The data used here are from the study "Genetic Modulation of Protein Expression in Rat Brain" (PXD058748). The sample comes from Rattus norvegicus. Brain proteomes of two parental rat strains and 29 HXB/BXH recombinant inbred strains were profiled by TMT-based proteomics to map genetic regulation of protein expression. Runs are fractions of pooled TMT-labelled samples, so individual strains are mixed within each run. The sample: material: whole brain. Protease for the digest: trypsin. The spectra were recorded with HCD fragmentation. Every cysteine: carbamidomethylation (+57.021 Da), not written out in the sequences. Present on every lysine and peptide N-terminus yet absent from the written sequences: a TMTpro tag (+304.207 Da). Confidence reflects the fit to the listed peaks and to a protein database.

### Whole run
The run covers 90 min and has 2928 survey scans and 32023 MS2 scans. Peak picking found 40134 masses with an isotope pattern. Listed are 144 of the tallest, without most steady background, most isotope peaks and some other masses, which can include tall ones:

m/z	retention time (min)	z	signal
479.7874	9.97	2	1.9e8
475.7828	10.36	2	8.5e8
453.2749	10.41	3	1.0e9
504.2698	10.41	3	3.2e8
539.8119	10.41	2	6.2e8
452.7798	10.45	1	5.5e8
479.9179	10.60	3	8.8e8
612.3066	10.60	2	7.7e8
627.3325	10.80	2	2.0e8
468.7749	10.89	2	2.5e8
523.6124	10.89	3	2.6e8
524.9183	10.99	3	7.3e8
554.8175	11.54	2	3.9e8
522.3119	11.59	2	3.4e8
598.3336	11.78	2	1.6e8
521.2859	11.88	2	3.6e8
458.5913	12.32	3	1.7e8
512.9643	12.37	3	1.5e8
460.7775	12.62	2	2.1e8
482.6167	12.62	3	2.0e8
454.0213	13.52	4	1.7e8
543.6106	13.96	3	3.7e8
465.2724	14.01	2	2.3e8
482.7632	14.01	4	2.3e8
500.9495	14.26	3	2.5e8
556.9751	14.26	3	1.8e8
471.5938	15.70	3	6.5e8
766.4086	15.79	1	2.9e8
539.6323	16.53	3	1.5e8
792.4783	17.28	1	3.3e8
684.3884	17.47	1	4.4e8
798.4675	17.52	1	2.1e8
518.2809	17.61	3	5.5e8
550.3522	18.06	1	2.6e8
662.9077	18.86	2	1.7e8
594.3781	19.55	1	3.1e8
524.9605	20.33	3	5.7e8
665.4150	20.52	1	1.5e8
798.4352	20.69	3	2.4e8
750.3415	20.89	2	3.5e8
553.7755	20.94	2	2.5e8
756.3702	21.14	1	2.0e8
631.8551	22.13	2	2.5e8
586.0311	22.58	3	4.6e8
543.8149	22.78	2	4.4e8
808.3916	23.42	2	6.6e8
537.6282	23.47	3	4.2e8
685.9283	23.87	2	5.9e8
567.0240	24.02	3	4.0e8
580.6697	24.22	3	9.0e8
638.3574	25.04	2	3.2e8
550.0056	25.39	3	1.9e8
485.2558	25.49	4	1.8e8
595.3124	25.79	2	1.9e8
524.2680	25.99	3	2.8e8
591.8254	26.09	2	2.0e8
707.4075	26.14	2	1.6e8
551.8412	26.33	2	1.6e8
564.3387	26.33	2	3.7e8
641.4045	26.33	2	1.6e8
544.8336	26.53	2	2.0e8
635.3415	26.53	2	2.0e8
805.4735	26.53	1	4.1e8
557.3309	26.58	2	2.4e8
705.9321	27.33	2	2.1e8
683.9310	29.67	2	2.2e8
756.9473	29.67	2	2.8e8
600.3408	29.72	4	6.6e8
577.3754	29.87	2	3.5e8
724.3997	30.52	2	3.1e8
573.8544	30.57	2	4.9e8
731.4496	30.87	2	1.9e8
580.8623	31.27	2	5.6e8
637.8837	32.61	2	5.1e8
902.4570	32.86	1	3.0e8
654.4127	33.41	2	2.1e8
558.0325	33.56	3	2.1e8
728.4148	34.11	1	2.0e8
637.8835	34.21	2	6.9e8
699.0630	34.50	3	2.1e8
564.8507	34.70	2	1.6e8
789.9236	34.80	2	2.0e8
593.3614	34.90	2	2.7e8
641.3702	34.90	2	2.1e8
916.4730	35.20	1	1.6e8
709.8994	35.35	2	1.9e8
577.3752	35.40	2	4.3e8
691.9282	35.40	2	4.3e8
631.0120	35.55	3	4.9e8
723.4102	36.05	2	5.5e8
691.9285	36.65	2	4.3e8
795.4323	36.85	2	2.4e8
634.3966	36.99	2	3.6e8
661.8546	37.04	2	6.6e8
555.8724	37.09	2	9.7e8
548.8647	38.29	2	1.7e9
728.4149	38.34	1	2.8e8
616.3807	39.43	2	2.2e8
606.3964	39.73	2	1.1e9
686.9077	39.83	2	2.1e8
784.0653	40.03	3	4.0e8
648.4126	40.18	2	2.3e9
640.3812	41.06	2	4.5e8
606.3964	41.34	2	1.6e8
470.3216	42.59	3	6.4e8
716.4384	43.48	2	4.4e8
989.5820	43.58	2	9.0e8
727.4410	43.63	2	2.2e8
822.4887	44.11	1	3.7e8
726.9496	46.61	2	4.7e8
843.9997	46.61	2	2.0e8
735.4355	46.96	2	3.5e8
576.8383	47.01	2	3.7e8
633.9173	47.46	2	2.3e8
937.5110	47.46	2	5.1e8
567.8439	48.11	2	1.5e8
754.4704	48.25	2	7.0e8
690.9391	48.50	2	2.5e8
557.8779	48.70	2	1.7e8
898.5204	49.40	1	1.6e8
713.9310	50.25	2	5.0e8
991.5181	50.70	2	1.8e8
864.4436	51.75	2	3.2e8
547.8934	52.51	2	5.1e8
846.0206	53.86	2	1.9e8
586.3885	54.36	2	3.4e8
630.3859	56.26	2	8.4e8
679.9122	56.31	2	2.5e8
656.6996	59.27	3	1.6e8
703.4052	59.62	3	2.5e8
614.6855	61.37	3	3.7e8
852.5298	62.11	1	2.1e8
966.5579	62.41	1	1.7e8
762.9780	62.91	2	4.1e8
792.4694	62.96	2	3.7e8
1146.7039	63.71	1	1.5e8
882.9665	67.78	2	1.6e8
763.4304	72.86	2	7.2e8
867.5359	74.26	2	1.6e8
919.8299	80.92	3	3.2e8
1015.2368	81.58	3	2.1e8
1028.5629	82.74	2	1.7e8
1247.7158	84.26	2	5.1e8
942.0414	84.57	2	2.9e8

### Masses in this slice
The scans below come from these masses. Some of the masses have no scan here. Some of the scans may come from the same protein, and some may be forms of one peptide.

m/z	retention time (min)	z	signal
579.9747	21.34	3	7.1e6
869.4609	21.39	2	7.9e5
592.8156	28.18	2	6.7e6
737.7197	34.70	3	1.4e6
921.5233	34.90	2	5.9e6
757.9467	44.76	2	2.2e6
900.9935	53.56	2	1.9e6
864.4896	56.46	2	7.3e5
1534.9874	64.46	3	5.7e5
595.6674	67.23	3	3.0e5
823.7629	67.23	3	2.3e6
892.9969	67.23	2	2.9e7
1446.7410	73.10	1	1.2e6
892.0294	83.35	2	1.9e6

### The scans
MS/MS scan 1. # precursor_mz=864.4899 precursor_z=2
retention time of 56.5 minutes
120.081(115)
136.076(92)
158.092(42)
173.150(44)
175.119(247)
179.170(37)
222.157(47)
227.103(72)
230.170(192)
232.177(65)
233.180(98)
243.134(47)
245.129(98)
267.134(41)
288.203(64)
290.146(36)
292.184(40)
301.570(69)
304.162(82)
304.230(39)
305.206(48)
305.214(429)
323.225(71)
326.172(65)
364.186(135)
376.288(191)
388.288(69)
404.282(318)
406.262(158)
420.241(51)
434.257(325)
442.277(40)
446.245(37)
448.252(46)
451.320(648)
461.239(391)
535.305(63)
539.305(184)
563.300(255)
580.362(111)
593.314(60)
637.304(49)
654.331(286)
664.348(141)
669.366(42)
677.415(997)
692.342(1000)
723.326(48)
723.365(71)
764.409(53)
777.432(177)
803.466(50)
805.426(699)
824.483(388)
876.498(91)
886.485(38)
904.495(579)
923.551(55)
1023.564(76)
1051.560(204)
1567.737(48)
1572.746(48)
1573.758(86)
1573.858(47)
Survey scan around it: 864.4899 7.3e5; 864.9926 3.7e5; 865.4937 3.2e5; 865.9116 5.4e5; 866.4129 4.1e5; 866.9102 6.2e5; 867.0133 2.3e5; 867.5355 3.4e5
Ion assignments: 451.320 y1, 580.362 y2, 677.415 y3, 824.483 y4, 923.551 y5, 434.257 b1, 563.300 b2, 692.342 b3, 805.426 b4, 904.495 b5, 1051.560 b6, 886.485 b5-18, 406.262 a1, 535.305 a2, 664.348 a3, 777.432 a4, 876.498 a5, 1023.564 a6, 227.103 internal PE, 243.134 internal EI, 245.129 internal FP, 120.081 imm. F, 305.214 tag ion
Possible identities:
- EEEIVFPEK (prob. 99%)
Protein: A disintegrin and metalloproteinase with thrombospondin motifs 4 (Adamts4, D4A0C5)

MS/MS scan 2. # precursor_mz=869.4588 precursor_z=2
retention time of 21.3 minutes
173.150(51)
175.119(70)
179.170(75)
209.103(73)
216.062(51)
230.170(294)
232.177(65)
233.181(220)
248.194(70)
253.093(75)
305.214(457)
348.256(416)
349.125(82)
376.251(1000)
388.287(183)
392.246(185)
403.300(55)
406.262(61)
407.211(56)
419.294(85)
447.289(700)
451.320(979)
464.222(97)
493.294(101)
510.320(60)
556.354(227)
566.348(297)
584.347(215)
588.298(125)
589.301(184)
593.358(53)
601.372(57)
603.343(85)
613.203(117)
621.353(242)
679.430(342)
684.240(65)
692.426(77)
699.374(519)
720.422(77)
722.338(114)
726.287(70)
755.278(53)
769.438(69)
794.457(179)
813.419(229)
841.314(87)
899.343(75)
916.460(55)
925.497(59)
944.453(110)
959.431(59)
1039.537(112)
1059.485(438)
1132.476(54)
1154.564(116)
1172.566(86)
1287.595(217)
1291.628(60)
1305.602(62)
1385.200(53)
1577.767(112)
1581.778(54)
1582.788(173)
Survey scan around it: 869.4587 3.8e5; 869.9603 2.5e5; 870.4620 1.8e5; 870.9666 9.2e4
Ion assignments: 451.320 y1, 566.348 y2, 679.430 y3, 794.457 y4, 925.497 y5, 1039.537 y6, 1154.564 y7, 1291.628 y8, 376.251 b1, 447.289 b2, 584.347 b3, 699.374 b4, 813.419 b5, 407.211 b5^2, 944.453 b6, 1059.485 b7, 1172.566 b8, 1287.595 b9, 464.222 b6-17^2, 348.256 a1, 419.294 a2, 556.354 a3, 916.460 a6, 209.103 internal AH, 253.093 internal HD, 305.214 tag ion
Possible identities:
- AAHDNMDIDK (prob. 99%)
Protein: Charged multivesicular body protein 4B (Chmp4b, A0A8I5ZP83)

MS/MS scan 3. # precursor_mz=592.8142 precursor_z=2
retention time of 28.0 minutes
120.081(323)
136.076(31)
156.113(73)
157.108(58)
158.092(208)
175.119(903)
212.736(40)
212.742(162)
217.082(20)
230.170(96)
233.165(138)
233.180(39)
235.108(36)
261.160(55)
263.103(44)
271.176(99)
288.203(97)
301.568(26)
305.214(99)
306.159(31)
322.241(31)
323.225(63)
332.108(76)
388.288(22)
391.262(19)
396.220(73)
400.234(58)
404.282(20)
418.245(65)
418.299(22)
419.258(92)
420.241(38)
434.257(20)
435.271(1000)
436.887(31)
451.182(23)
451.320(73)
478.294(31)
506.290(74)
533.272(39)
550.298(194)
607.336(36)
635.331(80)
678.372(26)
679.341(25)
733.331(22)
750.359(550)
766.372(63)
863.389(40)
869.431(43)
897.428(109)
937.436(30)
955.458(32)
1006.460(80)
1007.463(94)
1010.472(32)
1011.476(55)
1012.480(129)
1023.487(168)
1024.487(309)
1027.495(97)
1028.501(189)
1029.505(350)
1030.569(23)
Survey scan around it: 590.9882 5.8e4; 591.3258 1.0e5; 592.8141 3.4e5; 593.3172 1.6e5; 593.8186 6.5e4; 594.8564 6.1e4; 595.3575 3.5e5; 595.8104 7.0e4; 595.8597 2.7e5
Ion assignments: 175.119 y1, 288.203 y2, 435.271 y3, 550.298 y4, 679.341 y5, 766.372 y6, 419.258 b1, 506.290 b2, 635.331 b3, 750.359 b4, 897.428 b5, 157.108 y1-18, 158.092 y1-17, 271.176 y2-17, 418.245 y3-17, 533.272 y4-17, 733.331 b4-17, 391.262 a1, 478.294 a2, 607.336 a3, 869.431 a5, 217.082 internal SE, 233.165 internal FL-28, 235.108 internal DF-28, 261.160 internal FL, 263.103 internal DF, 332.108 internal SED, 120.081 imm. F, 305.214 tag ion
Possible identities:
- NSEDFLR (prob. 99%)
Protein: TBC domain-containing protein kinase-like protein (RGD1307816_predicted, A6HVT6)

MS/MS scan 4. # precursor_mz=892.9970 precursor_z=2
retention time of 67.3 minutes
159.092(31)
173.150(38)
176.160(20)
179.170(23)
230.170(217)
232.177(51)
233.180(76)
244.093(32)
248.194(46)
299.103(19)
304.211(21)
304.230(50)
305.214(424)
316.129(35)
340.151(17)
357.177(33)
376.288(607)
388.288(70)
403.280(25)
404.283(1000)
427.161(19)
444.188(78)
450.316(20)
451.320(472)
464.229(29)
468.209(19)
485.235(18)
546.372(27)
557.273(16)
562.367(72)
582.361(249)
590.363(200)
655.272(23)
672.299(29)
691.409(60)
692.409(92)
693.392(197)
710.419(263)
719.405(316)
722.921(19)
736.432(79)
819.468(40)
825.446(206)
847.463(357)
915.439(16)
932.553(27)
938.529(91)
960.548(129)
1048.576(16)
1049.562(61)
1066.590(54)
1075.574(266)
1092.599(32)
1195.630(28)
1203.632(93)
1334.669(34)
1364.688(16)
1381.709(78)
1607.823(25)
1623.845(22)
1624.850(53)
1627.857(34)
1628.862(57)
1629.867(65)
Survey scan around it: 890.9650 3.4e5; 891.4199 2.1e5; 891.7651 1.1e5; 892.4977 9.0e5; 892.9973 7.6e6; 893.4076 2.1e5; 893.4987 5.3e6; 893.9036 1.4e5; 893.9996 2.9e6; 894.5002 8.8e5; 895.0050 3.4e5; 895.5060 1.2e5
Ion assignments: 451.320 y1, 582.361 y2, 710.419 y3, 825.446 y4, 938.529 y5, 1066.590 y6, 1195.630 y7, 1381.709 y8, 404.283 b1, 590.363 b2, 719.405 b3, 847.463 b4, 960.548 b5, 1075.574 b6, 1203.632 b7, 1334.669 b8, 692.409 y3-18, 693.392 y3-17, 1048.576 y6-18, 1049.562 y6-17, 1364.688 y8-17, 376.288 a1, 562.367 a2, 691.409 a3, 819.468 a4, 932.553 a5, 244.093 internal DQ, 316.129 internal WE, 357.177 internal QID, 444.188 internal WEQ, 485.235 internal QIDQ, 557.273 internal WEQI, 159.092 imm. W, 305.214 tag ion
Possible identities:
- VWEQIDQMK (prob. 99%)
Protein: Cytoplasmic dynein 1 heavy chain 1 (Dync1h1, P38650)

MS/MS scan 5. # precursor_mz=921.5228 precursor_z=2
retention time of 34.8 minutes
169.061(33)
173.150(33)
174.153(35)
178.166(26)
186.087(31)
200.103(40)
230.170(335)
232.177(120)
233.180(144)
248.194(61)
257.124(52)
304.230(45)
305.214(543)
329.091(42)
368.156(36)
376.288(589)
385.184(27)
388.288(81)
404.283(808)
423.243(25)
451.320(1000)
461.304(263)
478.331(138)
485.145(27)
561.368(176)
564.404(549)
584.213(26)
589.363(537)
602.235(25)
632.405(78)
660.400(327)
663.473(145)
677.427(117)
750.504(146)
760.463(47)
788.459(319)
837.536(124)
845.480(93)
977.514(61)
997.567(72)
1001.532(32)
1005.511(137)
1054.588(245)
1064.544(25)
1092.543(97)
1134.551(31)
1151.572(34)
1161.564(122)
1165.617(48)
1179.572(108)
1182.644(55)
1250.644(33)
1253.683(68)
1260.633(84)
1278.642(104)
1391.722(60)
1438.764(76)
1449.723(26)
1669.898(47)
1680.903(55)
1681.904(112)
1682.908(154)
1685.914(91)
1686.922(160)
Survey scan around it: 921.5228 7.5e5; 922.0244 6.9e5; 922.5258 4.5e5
Ion assignments: 451.320 y1, 564.404 y2, 663.473 y3, 750.504 y4, 837.536 y5, 997.567 y6, 1054.588 y7, 1182.644 y8, 1253.683 y9, 1438.764 y11, 404.283 b1, 461.304 b2, 589.363 b3, 660.400 b4, 788.459 b5, 845.480 b6, 1005.511 b7, 1092.543 b8, 1179.572 b9, 1278.642 b10, 1391.722 b11, 1165.617 y8-17, 1161.564 b9-18, 1260.633 b10-18, 376.288 a1, 561.368 a3, 632.405 a4, 760.463 a5, 977.514 a7, 1064.544 a8, 1151.572 a9, 1250.644 a10, 186.087 internal GQ, 200.103 internal QA, 257.124 internal GQA, 385.184 internal GQAQ, 305.214 tag ion
Possible identities:
- VGQAQGCSSVLK (prob. 99%)
Protein: Syntaphilin (Snph, B5DF41)

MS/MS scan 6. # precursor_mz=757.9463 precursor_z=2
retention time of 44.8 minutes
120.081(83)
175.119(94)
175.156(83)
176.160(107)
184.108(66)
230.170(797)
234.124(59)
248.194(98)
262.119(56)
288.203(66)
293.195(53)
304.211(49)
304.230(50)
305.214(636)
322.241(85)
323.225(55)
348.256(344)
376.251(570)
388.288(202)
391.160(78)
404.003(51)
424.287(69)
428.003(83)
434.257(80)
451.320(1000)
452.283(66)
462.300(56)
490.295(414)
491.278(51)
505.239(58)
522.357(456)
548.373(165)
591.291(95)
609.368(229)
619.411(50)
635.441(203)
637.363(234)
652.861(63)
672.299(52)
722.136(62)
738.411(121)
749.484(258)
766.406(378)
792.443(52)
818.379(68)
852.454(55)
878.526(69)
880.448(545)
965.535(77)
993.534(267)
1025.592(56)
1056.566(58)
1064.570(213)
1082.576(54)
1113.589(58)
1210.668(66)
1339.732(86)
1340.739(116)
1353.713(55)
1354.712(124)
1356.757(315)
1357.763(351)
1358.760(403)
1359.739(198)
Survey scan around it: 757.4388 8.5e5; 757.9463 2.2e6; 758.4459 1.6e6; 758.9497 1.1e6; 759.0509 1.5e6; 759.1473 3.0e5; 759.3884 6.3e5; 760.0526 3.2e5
Ion assignments: 451.320 y1, 522.357 y2, 635.441 y3, 749.484 y4, 878.526 y5, 1025.592 y6, 376.251 b1, 490.295 b2, 637.363 b3, 766.406 b4, 880.448 b5, 993.534 b6, 1064.570 b7, 348.256 a1, 462.300 a2, 609.368 a3, 738.411 a4, 852.454 a5, 965.535 a6, 234.124 internal NF-28, 262.119 internal NF, 391.160 internal NFE, 120.081 imm. F, 305.214 tag ion
Possible identities:
- ANFENLAK (prob. 99%)
Protein: Src substrate cortactin (Cttn, Q66HL2)

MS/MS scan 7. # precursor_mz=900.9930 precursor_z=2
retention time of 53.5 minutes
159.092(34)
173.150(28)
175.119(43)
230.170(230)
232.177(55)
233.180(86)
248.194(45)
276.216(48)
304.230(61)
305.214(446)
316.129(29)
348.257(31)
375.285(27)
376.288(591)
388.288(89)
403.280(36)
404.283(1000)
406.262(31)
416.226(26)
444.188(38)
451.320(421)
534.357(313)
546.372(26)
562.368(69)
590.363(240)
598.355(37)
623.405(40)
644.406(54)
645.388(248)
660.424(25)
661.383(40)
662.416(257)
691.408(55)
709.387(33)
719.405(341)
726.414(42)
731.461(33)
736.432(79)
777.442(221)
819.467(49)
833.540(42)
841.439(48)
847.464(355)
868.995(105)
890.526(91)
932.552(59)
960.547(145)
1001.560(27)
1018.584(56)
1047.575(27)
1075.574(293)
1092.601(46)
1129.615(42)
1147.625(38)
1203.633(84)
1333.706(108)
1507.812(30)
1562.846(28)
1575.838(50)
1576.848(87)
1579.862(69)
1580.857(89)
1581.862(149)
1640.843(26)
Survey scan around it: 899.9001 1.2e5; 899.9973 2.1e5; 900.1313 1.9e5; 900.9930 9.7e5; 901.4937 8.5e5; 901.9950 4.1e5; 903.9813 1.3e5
Against scan 4, the neutral mass is about 15.99 Da heavier. Recurring here: that scan's b1, b2, b3, b4, b5, b6, b7 and y1. Shifted by that mass: scan 4's y2 to 598.355, y3 to 726.414, y4 to 841.439.
Ion assignments: 451.320 y1, 598.355 y2, 726.414 y3, 841.439 y4, 404.283 b1, 590.363 b2, 719.405 b3, 847.464 b4, 960.547 b5, 1075.574 b6, 1203.633 b7, 534.357 y2-64, 662.416 y3-64, 709.387 y3-17, 777.442 y4-64, 890.526 y5-64, 1018.584 y6-64, 1147.625 y7-64, 1333.706 y8-64, 376.288 a1, 562.368 a2, 691.408 a3, 819.467 a4, 932.552 a5, 1047.575 a6, 868.995 precursor-64^2, 316.129 internal WE, 444.188 internal WEQ, 159.092 imm. W, 305.214 tag ion
Possible identities:
- VWEQIDQM[Oxidation]K (prob. 99%)
Protein: Cytoplasmic dynein 1 heavy chain 1 (Dync1h1, P38650)

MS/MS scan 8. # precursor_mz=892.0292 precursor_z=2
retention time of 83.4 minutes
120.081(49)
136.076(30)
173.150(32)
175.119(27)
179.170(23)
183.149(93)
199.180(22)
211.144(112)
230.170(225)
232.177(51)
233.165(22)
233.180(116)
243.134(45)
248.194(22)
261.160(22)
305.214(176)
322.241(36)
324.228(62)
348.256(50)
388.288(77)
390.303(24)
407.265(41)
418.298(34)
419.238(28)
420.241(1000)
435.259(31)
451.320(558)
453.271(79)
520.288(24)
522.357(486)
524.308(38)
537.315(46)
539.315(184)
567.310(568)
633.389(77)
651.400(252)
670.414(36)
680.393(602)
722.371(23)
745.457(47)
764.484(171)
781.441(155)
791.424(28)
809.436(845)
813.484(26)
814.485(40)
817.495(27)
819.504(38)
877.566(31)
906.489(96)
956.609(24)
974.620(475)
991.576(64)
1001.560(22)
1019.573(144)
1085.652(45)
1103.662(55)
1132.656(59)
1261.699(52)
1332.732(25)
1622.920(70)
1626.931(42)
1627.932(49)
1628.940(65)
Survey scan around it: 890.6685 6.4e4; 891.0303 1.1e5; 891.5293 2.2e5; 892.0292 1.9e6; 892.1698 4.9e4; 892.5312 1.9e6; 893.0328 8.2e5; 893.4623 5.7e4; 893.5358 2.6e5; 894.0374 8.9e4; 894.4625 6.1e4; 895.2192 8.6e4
Ion assignments: 451.320 y1, 522.357 y2, 651.400 y3, 764.484 y4, 877.566 y5, 974.620 y6, 1103.662 y7, 420.241 b1, 567.310 b2, 680.393 b3, 809.436 b4, 906.489 b5, 1019.573 b6, 1132.656 b7, 1261.699 b8, 1332.732 b9, 633.389 y3-18, 956.609 y6-18, 1085.652 y7-18, 791.424 b4-18, 1001.560 b6-18, 539.315 a2, 781.441 a4, 991.576 a6, 183.149 internal PL-28, 211.144 internal PL, 233.165 internal FL-28, 243.134 internal LE, 261.160 internal FL, 324.228 internal PLL, 453.271 internal LEPL, 524.308 internal PLLEA, 120.081 imm. F, 305.214 tag ion
Possible identities:
- DFLEPLLEAK (prob. 99%)
Protein: Adenosine deaminase-like (A0ABK0M726)

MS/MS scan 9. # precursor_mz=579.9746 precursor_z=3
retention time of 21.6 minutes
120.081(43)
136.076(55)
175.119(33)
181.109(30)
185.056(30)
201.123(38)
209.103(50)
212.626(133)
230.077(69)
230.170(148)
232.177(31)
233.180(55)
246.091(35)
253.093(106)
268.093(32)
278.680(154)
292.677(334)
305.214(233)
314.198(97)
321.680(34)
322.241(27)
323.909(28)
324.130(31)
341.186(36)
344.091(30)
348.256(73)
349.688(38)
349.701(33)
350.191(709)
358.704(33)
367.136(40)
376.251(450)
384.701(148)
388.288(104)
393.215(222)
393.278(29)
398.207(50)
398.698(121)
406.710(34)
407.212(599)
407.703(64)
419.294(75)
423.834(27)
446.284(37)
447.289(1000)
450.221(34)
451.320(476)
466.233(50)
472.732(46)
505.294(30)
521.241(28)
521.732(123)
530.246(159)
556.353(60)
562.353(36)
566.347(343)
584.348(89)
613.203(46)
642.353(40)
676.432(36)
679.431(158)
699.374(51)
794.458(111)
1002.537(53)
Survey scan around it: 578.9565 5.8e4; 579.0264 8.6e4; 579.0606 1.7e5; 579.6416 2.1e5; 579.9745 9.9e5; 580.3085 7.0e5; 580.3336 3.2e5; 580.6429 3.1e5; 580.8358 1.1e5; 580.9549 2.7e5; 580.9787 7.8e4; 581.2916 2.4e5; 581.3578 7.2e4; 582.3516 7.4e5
The same neutral mass as scan 2, at another charge and at about the same time. Recurring here: scan 2's b2, b3, b4, b5^2, y1, y2, y3 and y4.
Ion assignments: 451.320 y1, 566.347 y2, 679.431 y3, 794.458 y4, 376.251 b1, 447.289 b2, 584.348 b3, 292.677 b3^2, 699.374 b4, 350.191 b4^2, 407.212 b5^2, 472.732 b6^2, 530.246 b7^2, 341.186 b4-18^2, 398.207 b5-18^2, 398.698 b5-17^2, 521.241 b7-18^2, 521.732 b7-17^2, 348.256 a1, 419.294 a2, 556.353 a3, 181.109 internal AH-28, 209.103 internal AH, 230.077 internal DN, 246.091 internal NM, 253.093 internal HD, 324.130 internal AHD, 367.136 internal HDN, 305.214 tag ion
Possible identities:
- AAHDNMDIDK (prob. 99%)
Protein: Charged multivesicular body protein 4B (Chmp4b, A0A8I5ZP83)

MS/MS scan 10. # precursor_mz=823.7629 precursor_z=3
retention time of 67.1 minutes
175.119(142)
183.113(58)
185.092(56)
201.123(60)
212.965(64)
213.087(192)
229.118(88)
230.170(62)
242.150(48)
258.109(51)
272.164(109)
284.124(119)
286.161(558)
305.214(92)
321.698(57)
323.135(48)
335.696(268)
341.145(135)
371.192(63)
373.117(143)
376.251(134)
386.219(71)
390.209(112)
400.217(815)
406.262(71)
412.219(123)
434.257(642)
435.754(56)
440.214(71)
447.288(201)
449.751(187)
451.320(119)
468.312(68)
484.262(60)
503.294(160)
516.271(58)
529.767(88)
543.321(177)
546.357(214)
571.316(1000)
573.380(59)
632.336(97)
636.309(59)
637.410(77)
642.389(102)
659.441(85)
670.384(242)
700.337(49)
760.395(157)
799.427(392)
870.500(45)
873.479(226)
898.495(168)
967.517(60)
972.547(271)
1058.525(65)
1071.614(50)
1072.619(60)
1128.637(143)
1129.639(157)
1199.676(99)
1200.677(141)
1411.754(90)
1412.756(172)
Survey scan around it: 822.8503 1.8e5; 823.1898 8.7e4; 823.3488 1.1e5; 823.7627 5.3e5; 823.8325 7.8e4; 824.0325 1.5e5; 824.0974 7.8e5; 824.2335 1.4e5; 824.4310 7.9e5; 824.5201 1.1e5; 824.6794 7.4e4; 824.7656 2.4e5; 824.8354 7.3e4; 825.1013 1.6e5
Ion assignments: 175.119 y1, 390.209 y3, 503.294 y4, 632.336 y5, 760.395 y6, 873.479 y7, 972.547 y8, 1071.614 y9, 1128.637 y10, 1199.676 y11, 1411.754 y13, 434.257 b1, 571.316 b2, 286.161 b2^2, 670.384 b3, 335.696 b3^2, 799.427 b4, 400.217 b4^2, 898.495 b5, 449.751 b5^2, 1058.525 b6, 529.767 b6^2, 406.262 a1, 543.321 a2, 642.389 a3, 870.500 a5, 183.113 internal LS-18, 185.092 internal PD-28, 201.123 internal LS, 213.087 internal PD, 229.118 internal VE, 242.150 internal IQ, 258.109 internal QE, 284.124 internal PDA, 341.145 internal PDAG, 371.192 internal IQE, 373.117 internal CPD, 440.214 internal PDAGV, 305.214 tag ion, 1072.619 y9 iso1, 1129.639 y10 iso1, 1200.677 y11 iso1
Possible identities:
- EHVEVCPDAGVVIQELSQR (prob. 99%)
Protein: Protein arginine methyltransferase NDUFAF7, mitochondrial (Ndufaf7, Q5XI79)

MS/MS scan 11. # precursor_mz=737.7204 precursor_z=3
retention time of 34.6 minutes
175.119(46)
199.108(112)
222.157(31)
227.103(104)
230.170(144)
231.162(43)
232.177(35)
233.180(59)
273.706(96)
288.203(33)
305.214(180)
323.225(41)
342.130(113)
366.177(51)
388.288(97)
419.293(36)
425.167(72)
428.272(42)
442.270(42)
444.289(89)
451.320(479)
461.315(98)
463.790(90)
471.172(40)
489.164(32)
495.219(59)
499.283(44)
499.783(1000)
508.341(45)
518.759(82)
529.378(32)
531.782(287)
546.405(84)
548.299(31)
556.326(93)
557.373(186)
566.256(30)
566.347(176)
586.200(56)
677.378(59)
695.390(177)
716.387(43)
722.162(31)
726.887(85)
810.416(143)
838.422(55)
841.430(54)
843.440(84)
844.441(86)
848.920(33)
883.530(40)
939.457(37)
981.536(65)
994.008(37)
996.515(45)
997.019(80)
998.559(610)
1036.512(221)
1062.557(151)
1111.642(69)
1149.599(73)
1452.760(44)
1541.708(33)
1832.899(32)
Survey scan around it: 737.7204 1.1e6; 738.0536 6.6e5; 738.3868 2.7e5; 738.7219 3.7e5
Ion assignments: 451.320 y1, 566.347 y2, 695.390 y3, 810.416 y4, 939.457 y5, 1036.512 y6, 518.759 y6^2, 1149.599 y7, 461.315 b1, 231.162 b1^2, 1062.557 b6, 531.782 b6^2, 677.378 y3-18, 557.373 b2-17, 883.530 b5-64, 998.559 b6-64, 1111.642 b7-64, 1452.760 b10-64, 546.405 a2, 716.387 precursor-64^3, 342.130 internal PED, 471.172 internal PEDE, 489.164 internal PM[Oxidation]ED, 586.200 internal PEDED, 305.214 tag ion
Possible identities:
- RIPM[Oxidation]EDIPEDEDK (prob. 99%)
Protein: 1-acyl-sn-glycerol-3-phosphate acyltransferase delta (Agpat4, Q924S1)

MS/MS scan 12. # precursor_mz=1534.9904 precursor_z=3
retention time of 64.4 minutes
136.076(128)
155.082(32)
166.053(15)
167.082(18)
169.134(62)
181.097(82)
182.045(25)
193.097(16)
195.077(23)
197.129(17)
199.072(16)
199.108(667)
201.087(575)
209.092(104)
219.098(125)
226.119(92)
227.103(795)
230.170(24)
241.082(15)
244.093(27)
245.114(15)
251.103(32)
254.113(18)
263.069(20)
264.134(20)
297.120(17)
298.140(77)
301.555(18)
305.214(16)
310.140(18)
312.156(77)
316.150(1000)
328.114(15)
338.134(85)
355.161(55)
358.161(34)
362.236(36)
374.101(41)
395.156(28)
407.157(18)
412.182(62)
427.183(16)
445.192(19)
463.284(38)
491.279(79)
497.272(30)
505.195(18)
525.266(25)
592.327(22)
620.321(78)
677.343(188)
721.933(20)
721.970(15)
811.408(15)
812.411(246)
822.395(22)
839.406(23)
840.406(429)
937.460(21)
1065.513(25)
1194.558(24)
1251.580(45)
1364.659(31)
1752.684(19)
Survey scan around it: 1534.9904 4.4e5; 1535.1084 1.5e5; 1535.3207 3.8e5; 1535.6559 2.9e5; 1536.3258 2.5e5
Ion assignments: 219.098 y2, 316.150 y3, 445.192 y4, 362.236 b1, 491.279 b2, 620.321 b3, 677.343 b4, 840.406 b5, 937.460 b6, 1065.513 b7, 1194.558 b8, 1251.580 b9, 1364.659 b10, 201.087 y2-18, 298.140 y3-18, 427.183 y4-18, 822.395 b5-18, 463.284 a2, 592.327 a3, 812.411 a5, 169.134 internal PV-28, 197.129 internal PV, 199.108 internal EP-28, 209.092 internal EP-18, 226.119 internal PQ, 227.103 internal EP, 244.093 internal QD, 263.069 internal DM[Oxidation], 312.156 internal PVD, 355.161 internal PQE, 358.161 internal LED, 407.157 internal YQD, 412.182 internal PQEG, 505.195 internal LEDM[Oxidation], 525.266 internal PQEGI, 136.076 imm. Y, 305.214 tag ion
Possible identities:
- GEEGYPQEGILEDM[Oxidation]PVDPSSEAYEM[Oxidation]PSEEGYQDYEPEA (prob. 90%)
Protein: Alpha-synuclein (Snca, P37377)

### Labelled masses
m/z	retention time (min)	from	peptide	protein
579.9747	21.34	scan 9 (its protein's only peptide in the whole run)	AAHDNMDIDK	Chmp4b (rests on one peptide)
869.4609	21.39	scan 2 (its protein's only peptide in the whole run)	AAHDNMDIDK	Chmp4b (rests on one peptide)
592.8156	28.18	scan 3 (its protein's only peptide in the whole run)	NSEDFLR	TBC domain-containing protein kinase-like protein (A6HVT6) (rests on one peptide)
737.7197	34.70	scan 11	RIPM[Oxidation]EDIPEDEDK	Agpat4
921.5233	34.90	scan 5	VGQAQGCSSVLK	Snph
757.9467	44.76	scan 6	ANFENLAK	Cttn
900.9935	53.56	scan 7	VWEQIDQM[Oxidation]K	Dync1h1
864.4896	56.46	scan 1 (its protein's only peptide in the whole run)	EEEIVFPEK	Adamts4 (rests on one peptide)
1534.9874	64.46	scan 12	GEEGYPQEGILEDM[Oxidation]PVDPSSEAYEM[Oxidation]PSEEGYQDYEPEA	Snca
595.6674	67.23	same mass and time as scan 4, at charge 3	VWEQIDQMK	Dync1h1
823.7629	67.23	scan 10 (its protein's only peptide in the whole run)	EHVEVCPDAGVVIQELSQR	Ndufaf7 (rests on one peptide)
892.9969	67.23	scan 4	VWEQIDQMK	Dync1h1
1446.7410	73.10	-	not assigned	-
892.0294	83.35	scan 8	DFLEPLLEAK	Adenosine deaminase-like (A0ABK0M726)